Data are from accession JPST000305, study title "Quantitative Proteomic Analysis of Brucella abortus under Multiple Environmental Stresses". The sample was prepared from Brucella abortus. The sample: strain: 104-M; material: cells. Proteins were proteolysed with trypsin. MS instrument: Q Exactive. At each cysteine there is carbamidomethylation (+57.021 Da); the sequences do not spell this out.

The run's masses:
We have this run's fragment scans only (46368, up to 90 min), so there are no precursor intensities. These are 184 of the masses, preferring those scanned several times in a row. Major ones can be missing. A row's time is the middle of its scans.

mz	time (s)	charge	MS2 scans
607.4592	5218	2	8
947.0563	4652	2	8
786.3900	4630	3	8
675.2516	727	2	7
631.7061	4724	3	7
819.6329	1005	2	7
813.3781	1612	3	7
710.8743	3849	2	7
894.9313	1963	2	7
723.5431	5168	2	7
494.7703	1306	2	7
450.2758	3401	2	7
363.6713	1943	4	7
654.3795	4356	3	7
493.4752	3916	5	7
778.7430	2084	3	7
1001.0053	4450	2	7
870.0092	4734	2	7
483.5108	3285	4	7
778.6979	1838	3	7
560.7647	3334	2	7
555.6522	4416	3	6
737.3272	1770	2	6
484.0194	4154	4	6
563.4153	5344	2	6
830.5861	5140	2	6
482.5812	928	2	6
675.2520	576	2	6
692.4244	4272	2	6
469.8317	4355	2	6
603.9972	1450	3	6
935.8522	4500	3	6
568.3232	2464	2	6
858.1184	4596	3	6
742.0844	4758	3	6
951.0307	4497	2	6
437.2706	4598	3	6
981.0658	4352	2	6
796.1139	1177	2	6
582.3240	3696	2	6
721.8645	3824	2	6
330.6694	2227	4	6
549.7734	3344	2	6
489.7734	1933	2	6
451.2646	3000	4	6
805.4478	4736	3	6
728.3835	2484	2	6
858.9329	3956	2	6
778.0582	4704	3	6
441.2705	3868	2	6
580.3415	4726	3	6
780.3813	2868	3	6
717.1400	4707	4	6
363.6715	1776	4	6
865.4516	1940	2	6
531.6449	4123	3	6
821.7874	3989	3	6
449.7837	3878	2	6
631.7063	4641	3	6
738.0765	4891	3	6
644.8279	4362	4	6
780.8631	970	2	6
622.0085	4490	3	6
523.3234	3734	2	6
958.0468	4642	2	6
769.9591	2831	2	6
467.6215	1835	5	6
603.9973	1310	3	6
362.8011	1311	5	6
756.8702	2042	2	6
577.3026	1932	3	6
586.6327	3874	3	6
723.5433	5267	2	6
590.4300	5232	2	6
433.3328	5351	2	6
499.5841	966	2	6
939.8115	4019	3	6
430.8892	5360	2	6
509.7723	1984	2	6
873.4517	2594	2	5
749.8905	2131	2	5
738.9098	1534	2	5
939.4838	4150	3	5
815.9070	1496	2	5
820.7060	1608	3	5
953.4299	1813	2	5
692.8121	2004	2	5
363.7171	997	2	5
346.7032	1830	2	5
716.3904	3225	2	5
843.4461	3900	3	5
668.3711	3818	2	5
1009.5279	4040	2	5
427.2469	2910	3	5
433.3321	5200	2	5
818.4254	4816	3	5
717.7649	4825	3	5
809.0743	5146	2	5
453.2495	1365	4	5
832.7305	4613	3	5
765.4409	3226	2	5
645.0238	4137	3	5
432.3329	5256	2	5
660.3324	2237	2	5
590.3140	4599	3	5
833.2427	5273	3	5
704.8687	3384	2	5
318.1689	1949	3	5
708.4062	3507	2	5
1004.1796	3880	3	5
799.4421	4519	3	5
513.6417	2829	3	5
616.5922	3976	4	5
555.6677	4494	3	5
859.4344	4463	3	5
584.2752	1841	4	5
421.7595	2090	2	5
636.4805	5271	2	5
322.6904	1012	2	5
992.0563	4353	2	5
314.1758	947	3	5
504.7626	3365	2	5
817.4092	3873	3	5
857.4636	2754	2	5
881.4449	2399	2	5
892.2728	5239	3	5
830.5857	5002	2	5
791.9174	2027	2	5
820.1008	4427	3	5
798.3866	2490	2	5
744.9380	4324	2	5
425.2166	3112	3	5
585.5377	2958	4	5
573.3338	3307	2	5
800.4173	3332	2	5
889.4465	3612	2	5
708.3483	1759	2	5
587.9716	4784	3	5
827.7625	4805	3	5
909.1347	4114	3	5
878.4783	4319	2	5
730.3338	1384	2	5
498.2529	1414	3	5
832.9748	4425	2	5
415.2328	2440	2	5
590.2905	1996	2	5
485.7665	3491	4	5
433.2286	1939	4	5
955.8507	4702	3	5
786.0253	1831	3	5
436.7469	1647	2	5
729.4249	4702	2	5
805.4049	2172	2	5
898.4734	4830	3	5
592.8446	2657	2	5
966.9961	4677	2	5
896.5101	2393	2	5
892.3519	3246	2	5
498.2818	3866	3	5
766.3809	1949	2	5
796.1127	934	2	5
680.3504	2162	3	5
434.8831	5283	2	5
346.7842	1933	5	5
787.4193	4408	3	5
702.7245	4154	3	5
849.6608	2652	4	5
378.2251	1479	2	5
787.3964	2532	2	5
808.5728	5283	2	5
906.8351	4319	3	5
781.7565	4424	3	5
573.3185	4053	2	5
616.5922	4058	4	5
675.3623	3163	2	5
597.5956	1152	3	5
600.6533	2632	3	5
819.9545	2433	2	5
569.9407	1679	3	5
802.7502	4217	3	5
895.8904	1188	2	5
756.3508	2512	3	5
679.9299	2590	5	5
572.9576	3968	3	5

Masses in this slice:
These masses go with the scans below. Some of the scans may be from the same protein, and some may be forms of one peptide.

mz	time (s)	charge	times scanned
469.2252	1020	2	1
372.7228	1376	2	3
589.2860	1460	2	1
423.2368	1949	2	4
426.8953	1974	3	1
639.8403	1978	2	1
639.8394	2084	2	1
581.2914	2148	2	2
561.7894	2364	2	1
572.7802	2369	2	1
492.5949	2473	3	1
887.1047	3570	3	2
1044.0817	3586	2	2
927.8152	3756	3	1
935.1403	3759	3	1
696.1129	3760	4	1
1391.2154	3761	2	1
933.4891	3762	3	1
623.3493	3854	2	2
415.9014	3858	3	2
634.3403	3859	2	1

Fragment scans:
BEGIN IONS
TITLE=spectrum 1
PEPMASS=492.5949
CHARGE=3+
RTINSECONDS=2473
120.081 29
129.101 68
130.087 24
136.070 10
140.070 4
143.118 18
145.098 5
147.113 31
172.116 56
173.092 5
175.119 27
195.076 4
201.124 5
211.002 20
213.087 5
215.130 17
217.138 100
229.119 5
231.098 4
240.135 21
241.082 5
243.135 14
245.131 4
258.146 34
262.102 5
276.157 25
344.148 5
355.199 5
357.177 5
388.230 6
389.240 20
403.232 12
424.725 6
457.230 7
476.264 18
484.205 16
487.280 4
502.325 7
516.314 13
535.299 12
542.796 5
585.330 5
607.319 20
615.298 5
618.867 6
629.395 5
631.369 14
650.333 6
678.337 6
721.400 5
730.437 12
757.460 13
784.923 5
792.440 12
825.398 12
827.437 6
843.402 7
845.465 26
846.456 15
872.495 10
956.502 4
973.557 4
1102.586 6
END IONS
Best candidate: MIEEKDVEIIEK (0.99)
Fragment assignments: 147.113 -> y1 +K, 276.157 -> y2 +E, 389.240 -> y3 +I, 502.325 -> y4 +I, 631.369 -> y5 +E, 730.437 -> y6 +V, 845.465 -> y7 +D, 973.557 -> y8 +K, 487.280 -> y8 2+, 245.131 -> b2 +MI, 130.087 -> y1-NH3, 258.146 -> y2-H2O, 542.796 -> y9-H2O 2+, 607.319 -> y10-H2O 2+, 217.138 -> a2, 344.148 -> internal DVE, 457.230 -> internal DVEI

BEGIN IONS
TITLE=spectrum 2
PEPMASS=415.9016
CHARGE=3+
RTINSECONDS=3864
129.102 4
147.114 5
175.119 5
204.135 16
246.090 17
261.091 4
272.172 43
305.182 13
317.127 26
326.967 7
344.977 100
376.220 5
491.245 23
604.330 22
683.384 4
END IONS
Best candidate: NMAVLILDATGK (0.99)
Fragment assignments: 147.114 -> y1 +K, 204.135 -> y2 +G, 305.182 -> y3 +T, 376.220 -> y4 +A, 491.245 -> y5 +D, 604.330 -> y6 +L, 246.090 -> b2 +NM, 317.127 -> b3 +A, 129.102 -> y1-H2O

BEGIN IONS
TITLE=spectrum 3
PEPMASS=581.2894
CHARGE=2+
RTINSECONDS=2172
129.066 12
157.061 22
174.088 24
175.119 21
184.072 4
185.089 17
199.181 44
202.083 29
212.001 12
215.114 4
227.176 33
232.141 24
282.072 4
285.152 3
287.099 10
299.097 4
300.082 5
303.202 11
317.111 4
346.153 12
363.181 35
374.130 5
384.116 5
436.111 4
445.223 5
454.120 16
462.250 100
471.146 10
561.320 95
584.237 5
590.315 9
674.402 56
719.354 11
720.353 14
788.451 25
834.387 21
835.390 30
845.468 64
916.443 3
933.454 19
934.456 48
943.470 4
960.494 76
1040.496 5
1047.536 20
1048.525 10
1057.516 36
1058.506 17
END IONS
Best candidate: NSDGNLVVMGR (0.99)
Fragment assignments: 175.119 -> y1 +R, 232.141 -> y2 +G, 363.181 -> y3 +M, 462.250 -> y4 +V, 561.320 -> y5 +V, 674.402 -> y6 +L, 788.451 -> y7 +N, 845.468 -> y8 +G, 960.494 -> y9 +D, 1047.536 -> y10 +S, 202.083 -> b2 +NS, 317.111 -> b3 +D, 374.130 -> b4 +G, 215.114 -> y2-NH3, 346.153 -> y3-NH3, 445.223 -> y4-NH3, 943.470 -> y9-NH3, 184.072 -> b2-H2O, 299.097 -> b3-H2O, 300.082 -> b3-NH3, 471.146 -> b5-NH3, 584.237 -> b6-NH3, 174.088 -> a2, 287.099 -> internal DGN
Further peaks fit a co-eluting peptide: LLVDEGTEGVK (2+), giving 227.176 -> b2, 303.202 -> y3, 590.315 -> y6, 719.354 -> y7, 834.387 -> y8, 933.454 -> y9

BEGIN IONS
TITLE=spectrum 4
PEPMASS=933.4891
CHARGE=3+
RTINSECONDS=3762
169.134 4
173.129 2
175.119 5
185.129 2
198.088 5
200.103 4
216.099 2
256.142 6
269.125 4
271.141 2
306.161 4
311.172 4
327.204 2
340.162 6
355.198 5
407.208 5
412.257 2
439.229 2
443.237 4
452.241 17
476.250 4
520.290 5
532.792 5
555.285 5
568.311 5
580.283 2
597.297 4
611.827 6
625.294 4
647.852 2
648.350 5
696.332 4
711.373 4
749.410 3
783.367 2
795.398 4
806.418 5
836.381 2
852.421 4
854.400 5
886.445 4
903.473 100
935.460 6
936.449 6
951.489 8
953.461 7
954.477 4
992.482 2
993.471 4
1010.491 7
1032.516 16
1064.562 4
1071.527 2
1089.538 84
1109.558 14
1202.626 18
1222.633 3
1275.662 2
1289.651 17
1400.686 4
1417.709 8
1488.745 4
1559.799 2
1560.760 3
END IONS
Best candidate: GTP[Oxidation]VNQGEAVGVIAAQSIGEPGTQLTMR picked at isotope +1 (0.90)
Fragment assignments: 175.119 -> y1 +R, 306.161 -> y2 +M, 407.208 -> y3 +T, 520.290 -> y4 +L, 648.350 -> y5 +Q, 749.410 -> y6 +T, 806.418 -> y7 +G, 903.473 -> y8 +P, 452.241 -> y8 2+, 1032.516 -> y9 +E, 1089.538 -> y10 +G, 1202.626 -> y11 +I, 1289.651 -> y12 +S, 1417.709 -> y13 +Q, 1488.745 -> y14 +A, 1559.799 -> y15 +A, 1064.562 -> y21 2+, 886.445 -> y8-NH3, 443.237 -> y8-H2O 2+, 1071.527 -> y10-H2O, 1400.686 -> y13-NH3, 185.129 -> internal IA, 198.088 -> internal QS-H2O, 200.103 -> internal AQ, 216.099 -> internal QS, 271.141 -> internal AAQ, 327.204 -> internal AVGV

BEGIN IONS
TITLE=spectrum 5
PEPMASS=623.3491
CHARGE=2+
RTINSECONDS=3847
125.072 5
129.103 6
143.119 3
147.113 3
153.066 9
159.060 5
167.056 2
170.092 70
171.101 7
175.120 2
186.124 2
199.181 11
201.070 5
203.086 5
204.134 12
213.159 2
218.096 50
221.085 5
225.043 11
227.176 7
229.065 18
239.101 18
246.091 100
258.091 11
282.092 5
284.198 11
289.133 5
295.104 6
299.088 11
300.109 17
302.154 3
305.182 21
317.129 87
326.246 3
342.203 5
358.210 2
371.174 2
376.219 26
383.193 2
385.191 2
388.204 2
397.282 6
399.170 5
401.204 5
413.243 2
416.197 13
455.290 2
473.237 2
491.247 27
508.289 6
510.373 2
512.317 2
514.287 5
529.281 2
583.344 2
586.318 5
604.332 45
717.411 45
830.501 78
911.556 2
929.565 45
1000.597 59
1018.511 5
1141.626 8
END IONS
Same neutral mass as scan 2, at another charge and at about the same time. Recurring here: scan 2's b2, b3, y1, y2, y3, y4, y5 and y6.
Best candidate: NMAVLILDATGK (0.99)
Fragment assignments: 147.113 -> y1 +K, 204.134 -> y2 +G, 305.182 -> y3 +T, 376.219 -> y4 +A, 491.247 -> y5 +D, 604.332 -> y6 +L, 717.411 -> y7 +I, 830.501 -> y8 +L, 929.565 -> y9 +V, 1000.597 -> y10 +A, 246.091 -> b2 +NM, 317.129 -> b3 +A, 416.197 -> b4 +V, 529.281 -> b5 +L, 129.103 -> y1-H2O, 186.124 -> y2-H2O, 358.210 -> y4-H2O, 473.237 -> y5-H2O, 586.318 -> y6-H2O, 911.556 -> y9-H2O, 229.065 -> b2-NH3, 399.170 -> b4-NH3, 218.096 -> a2, 289.133 -> a3, 388.204 -> a4, 199.181 -> internal LI-CO, 203.086 -> internal MA, 213.159 -> internal VL, 227.176 -> internal LI, 284.198 -> internal AVL, 302.154 -> internal MAV, 326.246 -> internal VLI, 342.203 -> internal ILD, 397.282 -> internal AVLI, 401.204 -> internal LDAT, 413.243 -> internal ILDA, 455.290 -> internal LILD

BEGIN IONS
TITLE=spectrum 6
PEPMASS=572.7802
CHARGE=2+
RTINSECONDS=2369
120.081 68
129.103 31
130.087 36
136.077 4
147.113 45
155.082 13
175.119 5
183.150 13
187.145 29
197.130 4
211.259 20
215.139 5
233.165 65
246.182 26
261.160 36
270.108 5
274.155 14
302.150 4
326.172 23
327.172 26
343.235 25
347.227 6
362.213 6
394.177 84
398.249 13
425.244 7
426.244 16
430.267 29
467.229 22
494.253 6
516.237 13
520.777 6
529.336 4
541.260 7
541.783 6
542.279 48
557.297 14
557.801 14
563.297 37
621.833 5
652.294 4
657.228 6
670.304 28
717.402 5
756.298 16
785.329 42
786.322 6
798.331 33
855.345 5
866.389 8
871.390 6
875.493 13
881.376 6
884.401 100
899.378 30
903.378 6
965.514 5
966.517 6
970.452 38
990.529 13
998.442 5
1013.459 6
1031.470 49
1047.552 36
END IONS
Best candidate: LFVDEGDTVK plus a sodium ion in place of a proton (+21.982 Da), site not determined (0.90)
Fragment assignments: 147.113 -> y1 +K, 246.182 -> y2 +V, 347.227 -> y3 +T, 541.260 -> y5 +GD[Cation:Na], 670.304 -> y6 +E, 785.329 -> y7 +D, 884.401 -> y8 +V, 1031.470 -> y9 +F, 516.237 -> y9 2+, 261.160 -> b2 +LF, 798.331 -> b7, 899.378 -> b8 +T, 998.442 -> b9 +V, 129.103 -> y1-H2O, 130.087 -> y1-NH3, 652.294 -> y6-H2O, 866.389 -> y8-H2O, 1013.459 -> y9-H2O, 233.165 -> a2, 970.452 -> a9, 120.081 -> imm(F)

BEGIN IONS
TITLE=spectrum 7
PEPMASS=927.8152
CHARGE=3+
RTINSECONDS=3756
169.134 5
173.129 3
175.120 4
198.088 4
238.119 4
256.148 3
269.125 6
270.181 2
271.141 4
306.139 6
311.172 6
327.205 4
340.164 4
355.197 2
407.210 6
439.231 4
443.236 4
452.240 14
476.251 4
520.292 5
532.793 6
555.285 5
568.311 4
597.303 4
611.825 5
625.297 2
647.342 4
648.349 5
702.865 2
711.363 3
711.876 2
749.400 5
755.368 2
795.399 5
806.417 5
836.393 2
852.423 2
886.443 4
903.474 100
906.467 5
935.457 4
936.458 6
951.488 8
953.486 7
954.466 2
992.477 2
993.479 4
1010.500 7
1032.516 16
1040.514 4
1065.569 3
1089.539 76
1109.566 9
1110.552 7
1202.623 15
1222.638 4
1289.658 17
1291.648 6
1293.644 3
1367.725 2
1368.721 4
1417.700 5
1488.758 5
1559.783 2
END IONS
Best candidate: GTPVNQGEAVGVIAAQSIGEPGTQLTMR (0.99)
Fragment assignments: 175.120 -> y1 +R, 407.210 -> y3 +TM, 520.292 -> y4 +L, 648.349 -> y5 +Q, 749.400 -> y6 +T, 806.417 -> y7 +G, 903.474 -> y8 +P, 452.240 -> y8 2+, 1032.516 -> y9 +E, 1089.539 -> y10 +G, 1202.623 -> y11 +I, 1289.658 -> y12 +S, 1417.700 -> y13 +Q, 1488.758 -> y14 +A, 1559.783 -> y15 +A, 355.197 -> b4, 597.303 -> b6 +NQ, 953.486 -> b10, 1010.500 -> b11 +G, 1109.566 -> b12 +V, 1222.638 -> b13 +I, 886.443 -> y8-NH3, 443.236 -> y8-H2O 2+, 906.467 -> y18-NH3 2+, 238.119 -> b3-H2O, 836.393 -> b9-H2O, 935.457 -> b10-H2O, 936.458 -> b10-NH3, 992.477 -> b11-H2O, 993.479 -> b11-NH3, 327.205 -> a4, 270.181 -> internal GVI, 271.141 -> internal AAQ, 311.172 -> internal PVN, 439.231 -> internal PVNQ, 625.297 -> internal PVNQGE

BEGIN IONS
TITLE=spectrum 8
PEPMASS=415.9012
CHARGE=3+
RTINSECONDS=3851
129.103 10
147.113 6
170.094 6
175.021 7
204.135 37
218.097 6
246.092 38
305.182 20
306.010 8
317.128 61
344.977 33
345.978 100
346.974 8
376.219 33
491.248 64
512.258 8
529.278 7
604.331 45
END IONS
The same precursor as scan 2 and at about the same time. Recurring here: scan 2's b2, b3, y1, y2, y3, y4, y5 and y6.
Best candidate: NMAVLILDATGK (0.99)
Fragment assignments: 147.113 -> y1 +K, 204.135 -> y2 +G, 305.182 -> y3 +T, 376.219 -> y4 +A, 491.248 -> y5 +D, 604.331 -> y6 +L, 246.092 -> b2 +NM, 317.128 -> b3 +A, 529.278 -> b5 +VL, 129.103 -> y1-H2O, 512.258 -> b5-NH3, 218.097 -> a2

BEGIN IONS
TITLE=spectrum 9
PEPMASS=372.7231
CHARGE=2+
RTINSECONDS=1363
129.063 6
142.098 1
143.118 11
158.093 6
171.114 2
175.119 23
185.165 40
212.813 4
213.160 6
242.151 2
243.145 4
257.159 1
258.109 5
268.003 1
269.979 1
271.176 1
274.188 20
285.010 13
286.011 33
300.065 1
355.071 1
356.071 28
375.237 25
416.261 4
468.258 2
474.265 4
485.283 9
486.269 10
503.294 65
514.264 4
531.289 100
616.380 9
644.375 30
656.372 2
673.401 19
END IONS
Best candidate: AGIQSIR (0.99)
Fragment assignments: 175.119 -> y1 +R, 375.237 -> y3 +SI, 503.294 -> y4 +Q, 616.380 -> y5 +I, 673.401 -> y6 +G, 242.151 -> b3 +AGI, 158.093 -> y1-NH3, 271.176 -> y2-NH3, 485.283 -> y4-H2O, 486.269 -> y4-NH3, 243.145 -> y4-H2O 2+, 656.372 -> y6-NH3

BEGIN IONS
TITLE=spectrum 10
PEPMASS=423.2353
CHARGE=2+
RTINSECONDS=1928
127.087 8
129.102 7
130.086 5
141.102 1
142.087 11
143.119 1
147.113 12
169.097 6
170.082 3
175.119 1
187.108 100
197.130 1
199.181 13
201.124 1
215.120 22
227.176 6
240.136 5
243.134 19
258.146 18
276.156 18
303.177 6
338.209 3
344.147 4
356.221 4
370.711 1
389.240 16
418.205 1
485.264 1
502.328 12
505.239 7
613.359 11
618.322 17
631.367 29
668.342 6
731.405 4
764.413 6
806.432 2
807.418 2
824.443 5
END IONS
Against scan 1, the neutral mass is about 630.31 Da lighter. The peaks in common include scan 1's y1, y2, y3, y4 and y5.
Best candidate: DVEIIEK (0.99)
Fragment assignments: 147.113 -> y1 +K, 276.156 -> y2 +E, 389.240 -> y3 +I, 502.328 -> y4 +I, 631.367 -> y5 +E, 344.147 -> b3 +DVE, 129.102 -> y1-H2O, 130.086 -> y1-NH3, 258.146 -> y2-H2O, 613.359 -> y5-H2O, 187.108 -> a2, 199.181 -> internal II-CO, 227.176 -> internal II, 243.134 -> internal EI, 338.209 -> internal EII-H2O, 356.221 -> internal EII, 485.264 -> internal EIIE

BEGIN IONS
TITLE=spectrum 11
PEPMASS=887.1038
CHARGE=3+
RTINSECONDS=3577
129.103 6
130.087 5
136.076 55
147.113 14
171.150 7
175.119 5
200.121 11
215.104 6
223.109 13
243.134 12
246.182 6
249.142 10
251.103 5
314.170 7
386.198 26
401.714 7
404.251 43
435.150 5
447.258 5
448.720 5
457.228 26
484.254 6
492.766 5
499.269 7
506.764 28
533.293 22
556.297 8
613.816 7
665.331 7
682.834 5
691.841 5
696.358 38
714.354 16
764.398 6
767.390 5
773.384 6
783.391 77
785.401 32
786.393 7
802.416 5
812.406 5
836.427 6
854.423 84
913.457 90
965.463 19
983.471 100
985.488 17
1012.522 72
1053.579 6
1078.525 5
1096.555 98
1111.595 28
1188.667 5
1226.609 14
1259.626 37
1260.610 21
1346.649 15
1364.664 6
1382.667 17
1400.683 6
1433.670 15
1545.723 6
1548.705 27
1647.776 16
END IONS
Best candidate: TFHLGGTAQVVDSSYLEASYEGTVK (0.99)
Fragment assignments: 147.113 -> y1 +K, 246.182 -> y2 +V, 404.251 -> y4 +GT, 533.293 -> y5 +E, 696.358 -> y6 +Y, 783.391 -> y7 +S, 854.423 -> y8 +A, 983.471 -> y9 +E, 1096.555 -> y10 +L, 1259.626 -> y11 +Y, 1346.649 -> y12 +S, 1433.670 -> y13 +S, 1548.705 -> y14 +D, 1647.776 -> y15 +V, 499.269 -> b4, 556.297 -> b5 +G, 714.354 -> b7 +GT, 785.401 -> b8 +A, 913.457 -> b9 +Q, 457.228 -> b9 2+, 1012.522 -> b10 +V, 506.764 -> b10 2+, 1111.595 -> b11 +V, 1226.609 -> b12 +D, 613.816 -> b12 2+, 1400.683 -> b14 +SS, 129.103 -> y1-H2O, 130.087 -> y1-NH3, 836.427 -> y8-H2O, 965.463 -> y9-H2O, 1078.525 -> y10-H2O, 767.390 -> b8-H2O, 448.720 -> b9-NH3 2+, 1382.667 -> b14-H2O, 691.841 -> b14-H2O 2+, 1545.723 -> b15-H2O, 773.384 -> b15-H2O 2+, 215.104 -> internal VD, 223.109 -> internal SY-CO, 243.134 -> internal LE, 251.103 -> internal SY, 314.170 -> internal VVD, 136.076 -> imm(Y)

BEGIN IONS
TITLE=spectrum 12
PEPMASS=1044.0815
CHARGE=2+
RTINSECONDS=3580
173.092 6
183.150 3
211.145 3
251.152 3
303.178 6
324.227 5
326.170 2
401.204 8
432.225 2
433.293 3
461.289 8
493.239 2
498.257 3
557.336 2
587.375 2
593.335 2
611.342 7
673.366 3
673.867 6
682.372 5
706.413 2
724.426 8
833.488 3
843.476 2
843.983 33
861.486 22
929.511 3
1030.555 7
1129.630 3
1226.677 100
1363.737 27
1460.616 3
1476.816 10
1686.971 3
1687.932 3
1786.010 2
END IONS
Best candidate: TALDPILHPVTGEVIVEAGR (0.99)
Fragment assignments: 303.178 -> y3 +AGR, 432.225 -> y4 +E, 929.511 -> y9, 1030.555 -> y10 +T, 1129.630 -> y11 +V, 1226.677 -> y12 +P, 1363.737 -> y13 +H, 682.372 -> y13 2+, 1476.816 -> y14 +L, 1686.971 -> y16 +PI, 843.983 -> y16 2+, 173.092 -> b2 +TA, 401.204 -> b4 +LD, 498.257 -> b5 +P, 611.342 -> b6 +I, 724.426 -> b7 +L, 861.486 -> b8 +H, 673.366 -> y13-H2O 2+, 593.335 -> b6-H2O, 706.413 -> b7-H2O, 843.476 -> b8-H2O, 833.488 -> a8, 183.150 -> internal PI-CO, 211.145 -> internal PI, 251.152 -> internal LH, 324.227 -> internal PIL, 326.170 -> internal LDP, 461.289 -> internal PILH

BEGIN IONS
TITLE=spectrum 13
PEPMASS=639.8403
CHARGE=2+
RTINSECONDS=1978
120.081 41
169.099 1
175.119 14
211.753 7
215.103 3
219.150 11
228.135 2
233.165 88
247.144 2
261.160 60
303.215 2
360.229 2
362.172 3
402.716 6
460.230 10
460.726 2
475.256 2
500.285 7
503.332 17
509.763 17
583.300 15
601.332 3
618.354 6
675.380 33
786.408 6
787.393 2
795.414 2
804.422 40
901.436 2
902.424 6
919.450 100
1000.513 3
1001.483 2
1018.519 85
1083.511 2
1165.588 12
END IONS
Compared with scan 6, the neutral mass is about 134.12 Da heavier. The peaks in common include that scan's b2. Moved by the same mass: scan 6's y5 to 675.380 (y6 here), y6 to 804.422 (y7 here), y7 to 919.450 (y8 here), y8 to 1018.519 (y9 here), y9 to 1165.588 (y10 here).
Best candidate: LFVDEGDTVKR (0.99)
Fragment assignments: 175.119 -> y1 +R, 303.215 -> y2 +K, 503.332 -> y4 +TV, 618.354 -> y5 +D, 675.380 -> y6 +G, 804.422 -> y7 +E, 402.716 -> y7 2+, 919.450 -> y8 +D, 460.230 -> y8 2+, 1018.519 -> y9 +V, 509.763 -> y9 2+, 1165.588 -> y10 +F, 583.300 -> y10 2+, 261.160 -> b2 +LF, 360.229 -> b3 +V, 475.256 -> b4 +D, 601.332 -> y5-NH3, 786.408 -> y7-H2O, 787.393 -> y7-NH3, 901.436 -> y8-H2O, 902.424 -> y8-NH3, 1000.513 -> y9-H2O, 1001.483 -> y9-NH3, 233.165 -> a2, 215.103 -> internal VD, 219.150 -> internal FV-CO, 247.144 -> internal FV, 362.172 -> internal FVD, 120.081 -> imm(F)

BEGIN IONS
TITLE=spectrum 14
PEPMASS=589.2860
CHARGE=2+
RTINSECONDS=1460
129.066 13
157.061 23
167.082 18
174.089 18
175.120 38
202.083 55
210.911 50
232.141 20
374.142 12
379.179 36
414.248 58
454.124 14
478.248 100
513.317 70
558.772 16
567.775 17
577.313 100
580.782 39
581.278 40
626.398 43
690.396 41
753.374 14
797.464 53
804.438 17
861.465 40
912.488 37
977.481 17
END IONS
Relative to scan 3, this peptide measures about 15.99 Da heavier. Shared peaks include that scan's b2, y1 and y2. Moved by the same mass: scan 3's y3 to 379.179, y4 to 478.248, y5 to 577.313, y6 to 690.396, y7 to 804.438.
Best candidate: NSDGNLVVM[Oxidation]GR (0.99)
Fragment assignments: 175.120 -> y1 +R, 232.141 -> y2 +G, 379.179 -> y3 +M[Oxidation], 478.248 -> y4 +V, 577.313 -> y5 +V, 690.396 -> y6 +L, 804.438 -> y7 +N, 861.465 -> y8 +G, 202.083 -> b2 +NS, 414.248 -> y4-CH4SO, 513.317 -> y5-CH4SO, 626.398 -> y6-CH4SO, 797.464 -> y8-CH4SO, 912.488 -> y9-CH4SO, 174.089 -> a2, 580.782 -> p-NH3 2+

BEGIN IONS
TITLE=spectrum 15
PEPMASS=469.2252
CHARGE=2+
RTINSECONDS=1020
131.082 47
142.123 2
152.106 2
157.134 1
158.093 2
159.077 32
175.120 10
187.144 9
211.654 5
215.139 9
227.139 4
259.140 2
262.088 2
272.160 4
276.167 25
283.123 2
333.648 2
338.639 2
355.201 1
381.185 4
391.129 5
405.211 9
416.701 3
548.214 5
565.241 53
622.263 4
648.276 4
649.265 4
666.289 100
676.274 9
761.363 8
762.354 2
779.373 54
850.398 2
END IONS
Best candidate: SALTCETR (0.99)
Fragment assignments: 175.120 -> y1 +R, 276.167 -> y2 +T, 405.211 -> y3 +E, 565.241 -> y4 +C, 283.123 -> y4 2+, 666.289 -> y5 +T, 333.648 -> y5 2+, 779.373 -> y6 +L, 159.077 -> b2 +SA, 272.160 -> b3 +L, 158.093 -> y1-NH3, 259.140 -> y2-NH3, 548.214 -> y4-NH3, 648.276 -> y5-H2O, 649.265 -> y5-NH3, 761.363 -> y6-H2O, 762.354 -> y6-NH3, 381.185 -> y6-H2O 2+, 416.701 -> y7-H2O 2+, 355.201 -> b4-H2O, 131.082 -> a2, 187.144 -> internal LT-CO, 215.139 -> internal LT, 262.088 -> internal TC, 391.129 -> internal TCE

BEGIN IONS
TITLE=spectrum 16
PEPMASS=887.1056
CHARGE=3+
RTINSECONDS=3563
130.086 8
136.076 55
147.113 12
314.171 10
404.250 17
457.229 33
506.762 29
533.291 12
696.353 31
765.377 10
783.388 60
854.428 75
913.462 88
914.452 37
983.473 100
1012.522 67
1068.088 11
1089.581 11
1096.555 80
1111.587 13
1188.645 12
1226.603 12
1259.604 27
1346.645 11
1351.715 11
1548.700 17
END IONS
Same precursor as scan 11 and at about the same time. Recurring here: scan 11's y6, y7, y8, y9, y10, y11, y12 and y14.
Best candidate: TFHLGGTAQVVDSSYLEASYEGTVK (0.99)
Fragment assignments: 147.113 -> y1 +K, 404.250 -> y4 +GTV, 533.291 -> y5 +E, 696.353 -> y6 +Y, 783.388 -> y7 +S, 854.428 -> y8 +A, 983.473 -> y9 +E, 1096.555 -> y10 +L, 1259.604 -> y11 +Y, 1346.645 -> y12 +S, 1548.700 -> y14 +DS, 913.462 -> b9, 457.229 -> b9 2+, 1012.522 -> b10 +V, 506.762 -> b10 2+, 1111.587 -> b11 +V, 1226.603 -> b12 +D, 130.086 -> y1-NH3, 765.377 -> y7-H2O, 314.171 -> internal VVD, 136.076 -> imm(Y)

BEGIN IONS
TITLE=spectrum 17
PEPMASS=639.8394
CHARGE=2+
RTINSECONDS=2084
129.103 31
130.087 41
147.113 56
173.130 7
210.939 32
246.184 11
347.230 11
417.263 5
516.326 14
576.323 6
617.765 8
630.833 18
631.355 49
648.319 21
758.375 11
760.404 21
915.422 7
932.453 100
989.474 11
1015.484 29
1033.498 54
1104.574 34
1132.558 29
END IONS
Relative to scan 6, the neutral mass is about 134.12 Da heavier. Recurring here: that scan's y1, y2 and y3. Moved by the same mass: that scan's b7 to 932.453 (b8 here), b8 to 1033.498 (b9 here), b9 to 1132.558 (b10 here).
Best candidate: RLFVDEGDTVK (0.99)
Fragment assignments: 147.113 -> y1 +K, 246.184 -> y2 +V, 347.230 -> y3 +T, 648.319 -> y6 +EGD, 417.263 -> b3 +RLF, 516.326 -> b4 +V, 631.355 -> b5 +D, 760.404 -> b6 +E, 932.453 -> b8 +GD, 1033.498 -> b9 +T, 1132.558 -> b10 +V, 129.103 -> y1-H2O, 130.087 -> y1-NH3, 1104.574 -> y10-H2O, 915.422 -> b8-NH3, 1015.484 -> b9-H2O, 630.833 -> p-H2O 2+

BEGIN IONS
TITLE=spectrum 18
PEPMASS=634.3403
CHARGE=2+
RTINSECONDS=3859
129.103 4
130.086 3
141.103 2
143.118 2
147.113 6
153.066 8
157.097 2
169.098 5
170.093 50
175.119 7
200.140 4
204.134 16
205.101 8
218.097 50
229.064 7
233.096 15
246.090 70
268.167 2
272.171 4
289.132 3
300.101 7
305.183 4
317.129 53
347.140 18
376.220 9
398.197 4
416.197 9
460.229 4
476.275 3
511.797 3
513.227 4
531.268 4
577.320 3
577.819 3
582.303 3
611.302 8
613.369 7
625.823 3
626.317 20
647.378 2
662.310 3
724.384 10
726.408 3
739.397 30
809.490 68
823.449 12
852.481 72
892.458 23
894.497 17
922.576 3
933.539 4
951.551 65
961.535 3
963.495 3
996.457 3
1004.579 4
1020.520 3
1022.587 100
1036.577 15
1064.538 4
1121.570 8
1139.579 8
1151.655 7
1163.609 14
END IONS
Relative to scan 5, the neutral mass is about 21.98 Da heavier. Shared peaks include that scan's b2, b3, b4, y1, y2, y3 and y4. Moved by the same mass: that scan's y5 to 513.227, y6 to 626.317, y7 to 739.397, y8 to 852.481, y9 to 951.551.
Best candidate: NMAVLILDATGK with a sodium ion in place of a proton (+21.982 Da); the site is not settled (0.90)
Fragment assignments: 147.113 -> y1 +K, 204.134 -> y2 +G, 305.183 -> y3 +T, 376.220 -> y4 +A, 513.227 -> y5 +D[Cation:Na], 626.317 -> y6 +L, 739.397 -> y7 +I, 852.481 -> y8 +L, 951.551 -> y9 +V, 476.275 -> y9 2+, 1022.587 -> y10 +A, 511.797 -> y10 2+, 577.320 -> y11 2+ +M, 246.090 -> b2 +NM, 317.129 -> b3 +A, 416.197 -> b4 +V, 892.458 -> b8, 963.495 -> b9 +A, 1064.538 -> b10 +T, 1121.570 -> b11 +G, 129.103 -> y1-H2O, 130.086 -> y1-NH3, 933.539 -> y9-H2O, 1004.579 -> y10-H2O, 229.064 -> b2-NH3, 300.101 -> b3-NH3, 218.097 -> a2, 289.132 -> a3, 625.823 -> p-NH3 2+, 577.819 -> y11 2+ isotope

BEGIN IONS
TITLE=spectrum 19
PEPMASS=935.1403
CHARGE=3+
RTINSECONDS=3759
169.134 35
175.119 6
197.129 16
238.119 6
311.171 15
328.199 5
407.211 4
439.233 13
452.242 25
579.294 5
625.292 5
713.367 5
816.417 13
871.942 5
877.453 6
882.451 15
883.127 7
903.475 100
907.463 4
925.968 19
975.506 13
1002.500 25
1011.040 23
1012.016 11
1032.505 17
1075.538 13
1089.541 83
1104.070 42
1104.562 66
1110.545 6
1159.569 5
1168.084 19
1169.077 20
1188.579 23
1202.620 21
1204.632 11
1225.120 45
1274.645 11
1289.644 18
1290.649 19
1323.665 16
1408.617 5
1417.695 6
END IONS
Best candidate: no reliable match

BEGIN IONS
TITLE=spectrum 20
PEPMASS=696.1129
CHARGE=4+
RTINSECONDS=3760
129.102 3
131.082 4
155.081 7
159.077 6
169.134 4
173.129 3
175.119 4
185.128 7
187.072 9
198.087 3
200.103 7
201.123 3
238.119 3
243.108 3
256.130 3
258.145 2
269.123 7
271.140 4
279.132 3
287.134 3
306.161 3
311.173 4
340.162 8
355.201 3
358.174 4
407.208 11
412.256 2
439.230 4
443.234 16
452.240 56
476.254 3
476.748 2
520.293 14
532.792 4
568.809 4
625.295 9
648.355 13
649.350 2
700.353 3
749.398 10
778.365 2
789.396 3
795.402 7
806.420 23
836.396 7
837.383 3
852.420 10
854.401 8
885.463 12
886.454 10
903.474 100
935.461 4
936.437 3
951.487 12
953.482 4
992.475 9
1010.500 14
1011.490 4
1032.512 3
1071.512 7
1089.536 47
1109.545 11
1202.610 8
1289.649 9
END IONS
Same neutral mass as scan 7, in a different charge state and at about the same time. Shared peaks include scan 7's y6, y7, y8, y8 2+, y9, y10, y11 and y12.
Best candidate: GTPVNQGEAVGVIAAQSIGEPGTQLTMR (0.99)
Fragment assignments: 175.119 -> y1 +R, 306.161 -> y2 +M, 407.208 -> y3 +T, 520.293 -> y4 +L, 648.355 -> y5 +Q, 749.398 -> y6 +T, 806.420 -> y7 +G, 903.474 -> y8 +P, 452.240 -> y8 2+, 1032.512 -> y9 +E, 1089.536 -> y10 +G, 1202.610 -> y11 +I, 1289.649 -> y12 +S, 886.454 -> y17 2+, 159.077 -> b2 +GT, 256.130 -> b3 +P, 355.201 -> b4 +V, 854.401 -> b9, 953.482 -> b10 +V, 1010.500 -> b11 +G, 1109.545 -> b12 +V, 789.396 -> y7-NH3, 885.463 -> y8-H2O, 443.234 -> y8-H2O 2+, 1071.512 -> y10-H2O, 700.353 -> y13-H2O 2+, 238.119 -> b3-H2O, 836.396 -> b9-H2O, 837.383 -> b9-NH3, 935.461 -> b10-H2O, 936.437 -> b10-NH3, 992.475 -> b11-H2O, 131.082 -> a2, 155.081 -> internal PG, 173.129 -> internal SI-CO, 185.128 -> internal IA, 187.072 -> internal GE, 200.103 -> internal AQ, 201.123 -> internal SI, 243.108 -> internal NQ, 258.145 -> internal SIG, 269.123 -> internal AQS-H2O, 271.140 -> internal AAQ, 287.134 -> internal AQS, 311.173 -> internal PVN, 358.174 -> internal AAQS, 439.230 -> internal PVNQ, 625.295 -> internal PVNQGE

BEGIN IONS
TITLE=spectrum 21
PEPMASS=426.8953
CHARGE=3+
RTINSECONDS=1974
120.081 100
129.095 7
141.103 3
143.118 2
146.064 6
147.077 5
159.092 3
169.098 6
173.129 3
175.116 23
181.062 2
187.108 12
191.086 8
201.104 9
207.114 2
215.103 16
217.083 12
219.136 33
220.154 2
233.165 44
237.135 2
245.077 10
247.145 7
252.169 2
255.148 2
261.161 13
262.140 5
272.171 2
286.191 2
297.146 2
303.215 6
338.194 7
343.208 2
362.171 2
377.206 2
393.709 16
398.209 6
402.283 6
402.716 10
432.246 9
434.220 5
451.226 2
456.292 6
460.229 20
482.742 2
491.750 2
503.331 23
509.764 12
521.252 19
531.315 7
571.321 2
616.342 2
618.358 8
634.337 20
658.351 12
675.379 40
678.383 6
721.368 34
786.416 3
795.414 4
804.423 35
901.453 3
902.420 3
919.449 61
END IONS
The same neutral mass as scan 13, in a different charge state and at about the same time. The peaks in common include scan 13's y4, y5, y6, y7, y7 2+, y8, y8 2+ and y9 2+.
Best candidate: LFVDEGDTVKR (0.99)
Fragment assignments: 303.215 -> y2 +KR, 402.283 -> y3 +V, 503.331 -> y4 +T, 252.169 -> y4 2+, 618.358 -> y5 +D, 675.379 -> y6 +G, 338.194 -> y6 2+, 804.423 -> y7 +E, 402.716 -> y7 2+, 919.449 -> y8 +D, 460.229 -> y8 2+, 509.764 -> y9 2+ +V, 261.161 -> b2 +LF, 286.191 -> y2-NH3, 658.351 -> y6-NH3, 786.416 -> y7-H2O, 393.709 -> y7-H2O 2+, 902.420 -> y8-NH3, 451.226 -> y8-H2O 2+, 233.165 -> a2, 187.108 -> internal VD-CO, 215.103 -> internal VD, 217.083 -> internal DT, 245.077 -> internal DE, 247.145 -> internal FV, 362.171 -> internal FVD, 120.081 -> imm(F)

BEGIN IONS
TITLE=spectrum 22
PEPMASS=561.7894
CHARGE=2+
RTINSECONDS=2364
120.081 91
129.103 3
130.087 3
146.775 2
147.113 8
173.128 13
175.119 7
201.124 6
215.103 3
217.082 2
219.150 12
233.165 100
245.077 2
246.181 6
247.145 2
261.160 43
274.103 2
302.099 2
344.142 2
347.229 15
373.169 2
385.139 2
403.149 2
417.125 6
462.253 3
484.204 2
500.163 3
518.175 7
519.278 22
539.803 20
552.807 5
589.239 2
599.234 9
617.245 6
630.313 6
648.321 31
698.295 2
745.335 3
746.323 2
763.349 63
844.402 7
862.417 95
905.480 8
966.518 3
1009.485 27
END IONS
Compared with scan 6, this peptide measures about 21.98 Da lighter. Shared peaks include scan 6's b2, y1, y2 and y3. Moved by the same mass: scan 6's y5 to 519.278, y6 to 648.321, y7 to 763.349, y8 to 862.417, y9 to 1009.485.
Best candidate: LFVDEGDTVK (0.99)
Fragment assignments: 147.113 -> y1 +K, 246.181 -> y2 +V, 347.229 -> y3 +T, 462.253 -> y4 +D, 519.278 -> y5 +G, 648.321 -> y6 +E, 763.349 -> y7 +D, 862.417 -> y8 +V, 1009.485 -> y9 +F, 261.160 -> b2 +LF, 129.103 -> y1-H2O, 130.087 -> y1-NH3, 630.313 -> y6-H2O, 745.335 -> y7-H2O, 746.323 -> y7-NH3, 373.169 -> y7-H2O 2+, 844.402 -> y8-H2O, 233.165 -> a2, 173.128 -> internal TV-CO, 201.124 -> internal TV, 215.103 -> internal VD, 217.082 -> internal DT, 219.150 -> internal FV-CO, 245.077 -> internal DE, 247.145 -> internal FV, 274.103 -> internal GDT, 302.099 -> internal DEG, 403.149 -> internal EGDT, 417.125 -> internal DEGD, 120.081 -> imm(F)

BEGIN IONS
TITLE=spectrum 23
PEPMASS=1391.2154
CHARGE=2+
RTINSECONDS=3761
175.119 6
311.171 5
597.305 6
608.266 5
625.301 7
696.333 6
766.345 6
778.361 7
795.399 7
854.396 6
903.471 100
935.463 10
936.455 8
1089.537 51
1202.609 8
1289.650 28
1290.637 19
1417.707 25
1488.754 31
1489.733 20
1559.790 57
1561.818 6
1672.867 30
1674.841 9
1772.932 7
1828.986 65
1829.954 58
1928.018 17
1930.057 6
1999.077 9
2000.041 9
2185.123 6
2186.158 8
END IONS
The same neutral mass as scan 20, in a different charge state and at about the same time. The peaks in common include that scan's b9, y1, y8, y10, y11 and y12.
Best candidate: GTPVNQGEAVGVIAAQSIGEPGTQLTMR (0.90)
Fragment assignments: 175.119 -> y1 +R, 903.471 -> y8, 1089.537 -> y10 +GE, 1202.609 -> y11 +I, 1289.650 -> y12 +S, 1417.707 -> y13 +Q, 1488.754 -> y14 +A, 1559.790 -> y15 +A, 1672.867 -> y16 +I, 1828.986 -> y18 +GV, 1928.018 -> y19 +V, 1999.077 -> y20 +A, 2185.123 -> y22 +GE, 597.305 -> b6, 854.396 -> b9 +GEA, 766.345 -> b8-NH3, 935.463 -> b10-H2O, 936.455 -> b10-NH3, 1561.818 -> b17-H2O, 311.171 -> internal PVN

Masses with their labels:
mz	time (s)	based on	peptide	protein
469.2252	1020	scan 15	SALTCETR	rpoC
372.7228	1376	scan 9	AGIQSIR	rpoC
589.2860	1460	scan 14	NSDGNLVVM[Oxidation]GR	rpoC
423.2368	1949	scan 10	DVEIIEK	rpoC
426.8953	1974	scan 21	LFVDEGDTVKR	rpoC
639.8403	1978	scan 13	LFVDEGDTVKR	rpoC
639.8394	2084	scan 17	RLFVDEGDTVK	rpoC
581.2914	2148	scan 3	NSDGNLVVMGR	rpoC
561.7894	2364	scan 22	LFVDEGDTVK	rpoC
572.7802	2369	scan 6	LFVDEGDTVK, carrying a sodium ion in place of a proton (+21.982 Da) at an undetermined site	rpoC
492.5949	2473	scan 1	MIEEKDVEIIEK	rpoC
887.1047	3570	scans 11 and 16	TFHLGGTAQVVDSSYLEASYEGTVK	rpoC
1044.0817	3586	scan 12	TALDPILHPVTGEVIVEAGR	rpoC
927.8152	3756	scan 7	GTPVNQGEAVGVIAAQSIGEPGTQLTMR	rpoC
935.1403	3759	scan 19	unknown	-
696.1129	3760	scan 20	GTPVNQGEAVGVIAAQSIGEPGTQLTMR	rpoC
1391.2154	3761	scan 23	GTPVNQGEAVGVIAAQSIGEPGTQLTMR	rpoC
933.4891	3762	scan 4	GTP[Oxidation]VNQGEAVGVIAAQSIGEPGTQLTMR picked at isotope +1	rpoC
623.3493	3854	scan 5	NMAVLILDATGK	rpoC
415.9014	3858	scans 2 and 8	NMAVLILDATGK	rpoC
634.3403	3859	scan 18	NMAVLILDATGK plus a sodium ion in place of a proton (+21.982 Da), site not determined	rpoC

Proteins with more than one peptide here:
- Scans 1, 2, 3, 4, 5, 6, 7, 8, 9, 10, 11, 12, 13, 14, 15, 16, 17, 18, 20, 21, 22 and 23: 12 peptides of DNA-directed RNA polymerase subunit beta' (rpoC, Q57CP9). These scans cover residues 840-878, 881-888, 903-955, 964-986 and 998-1009 of its 1400 residues.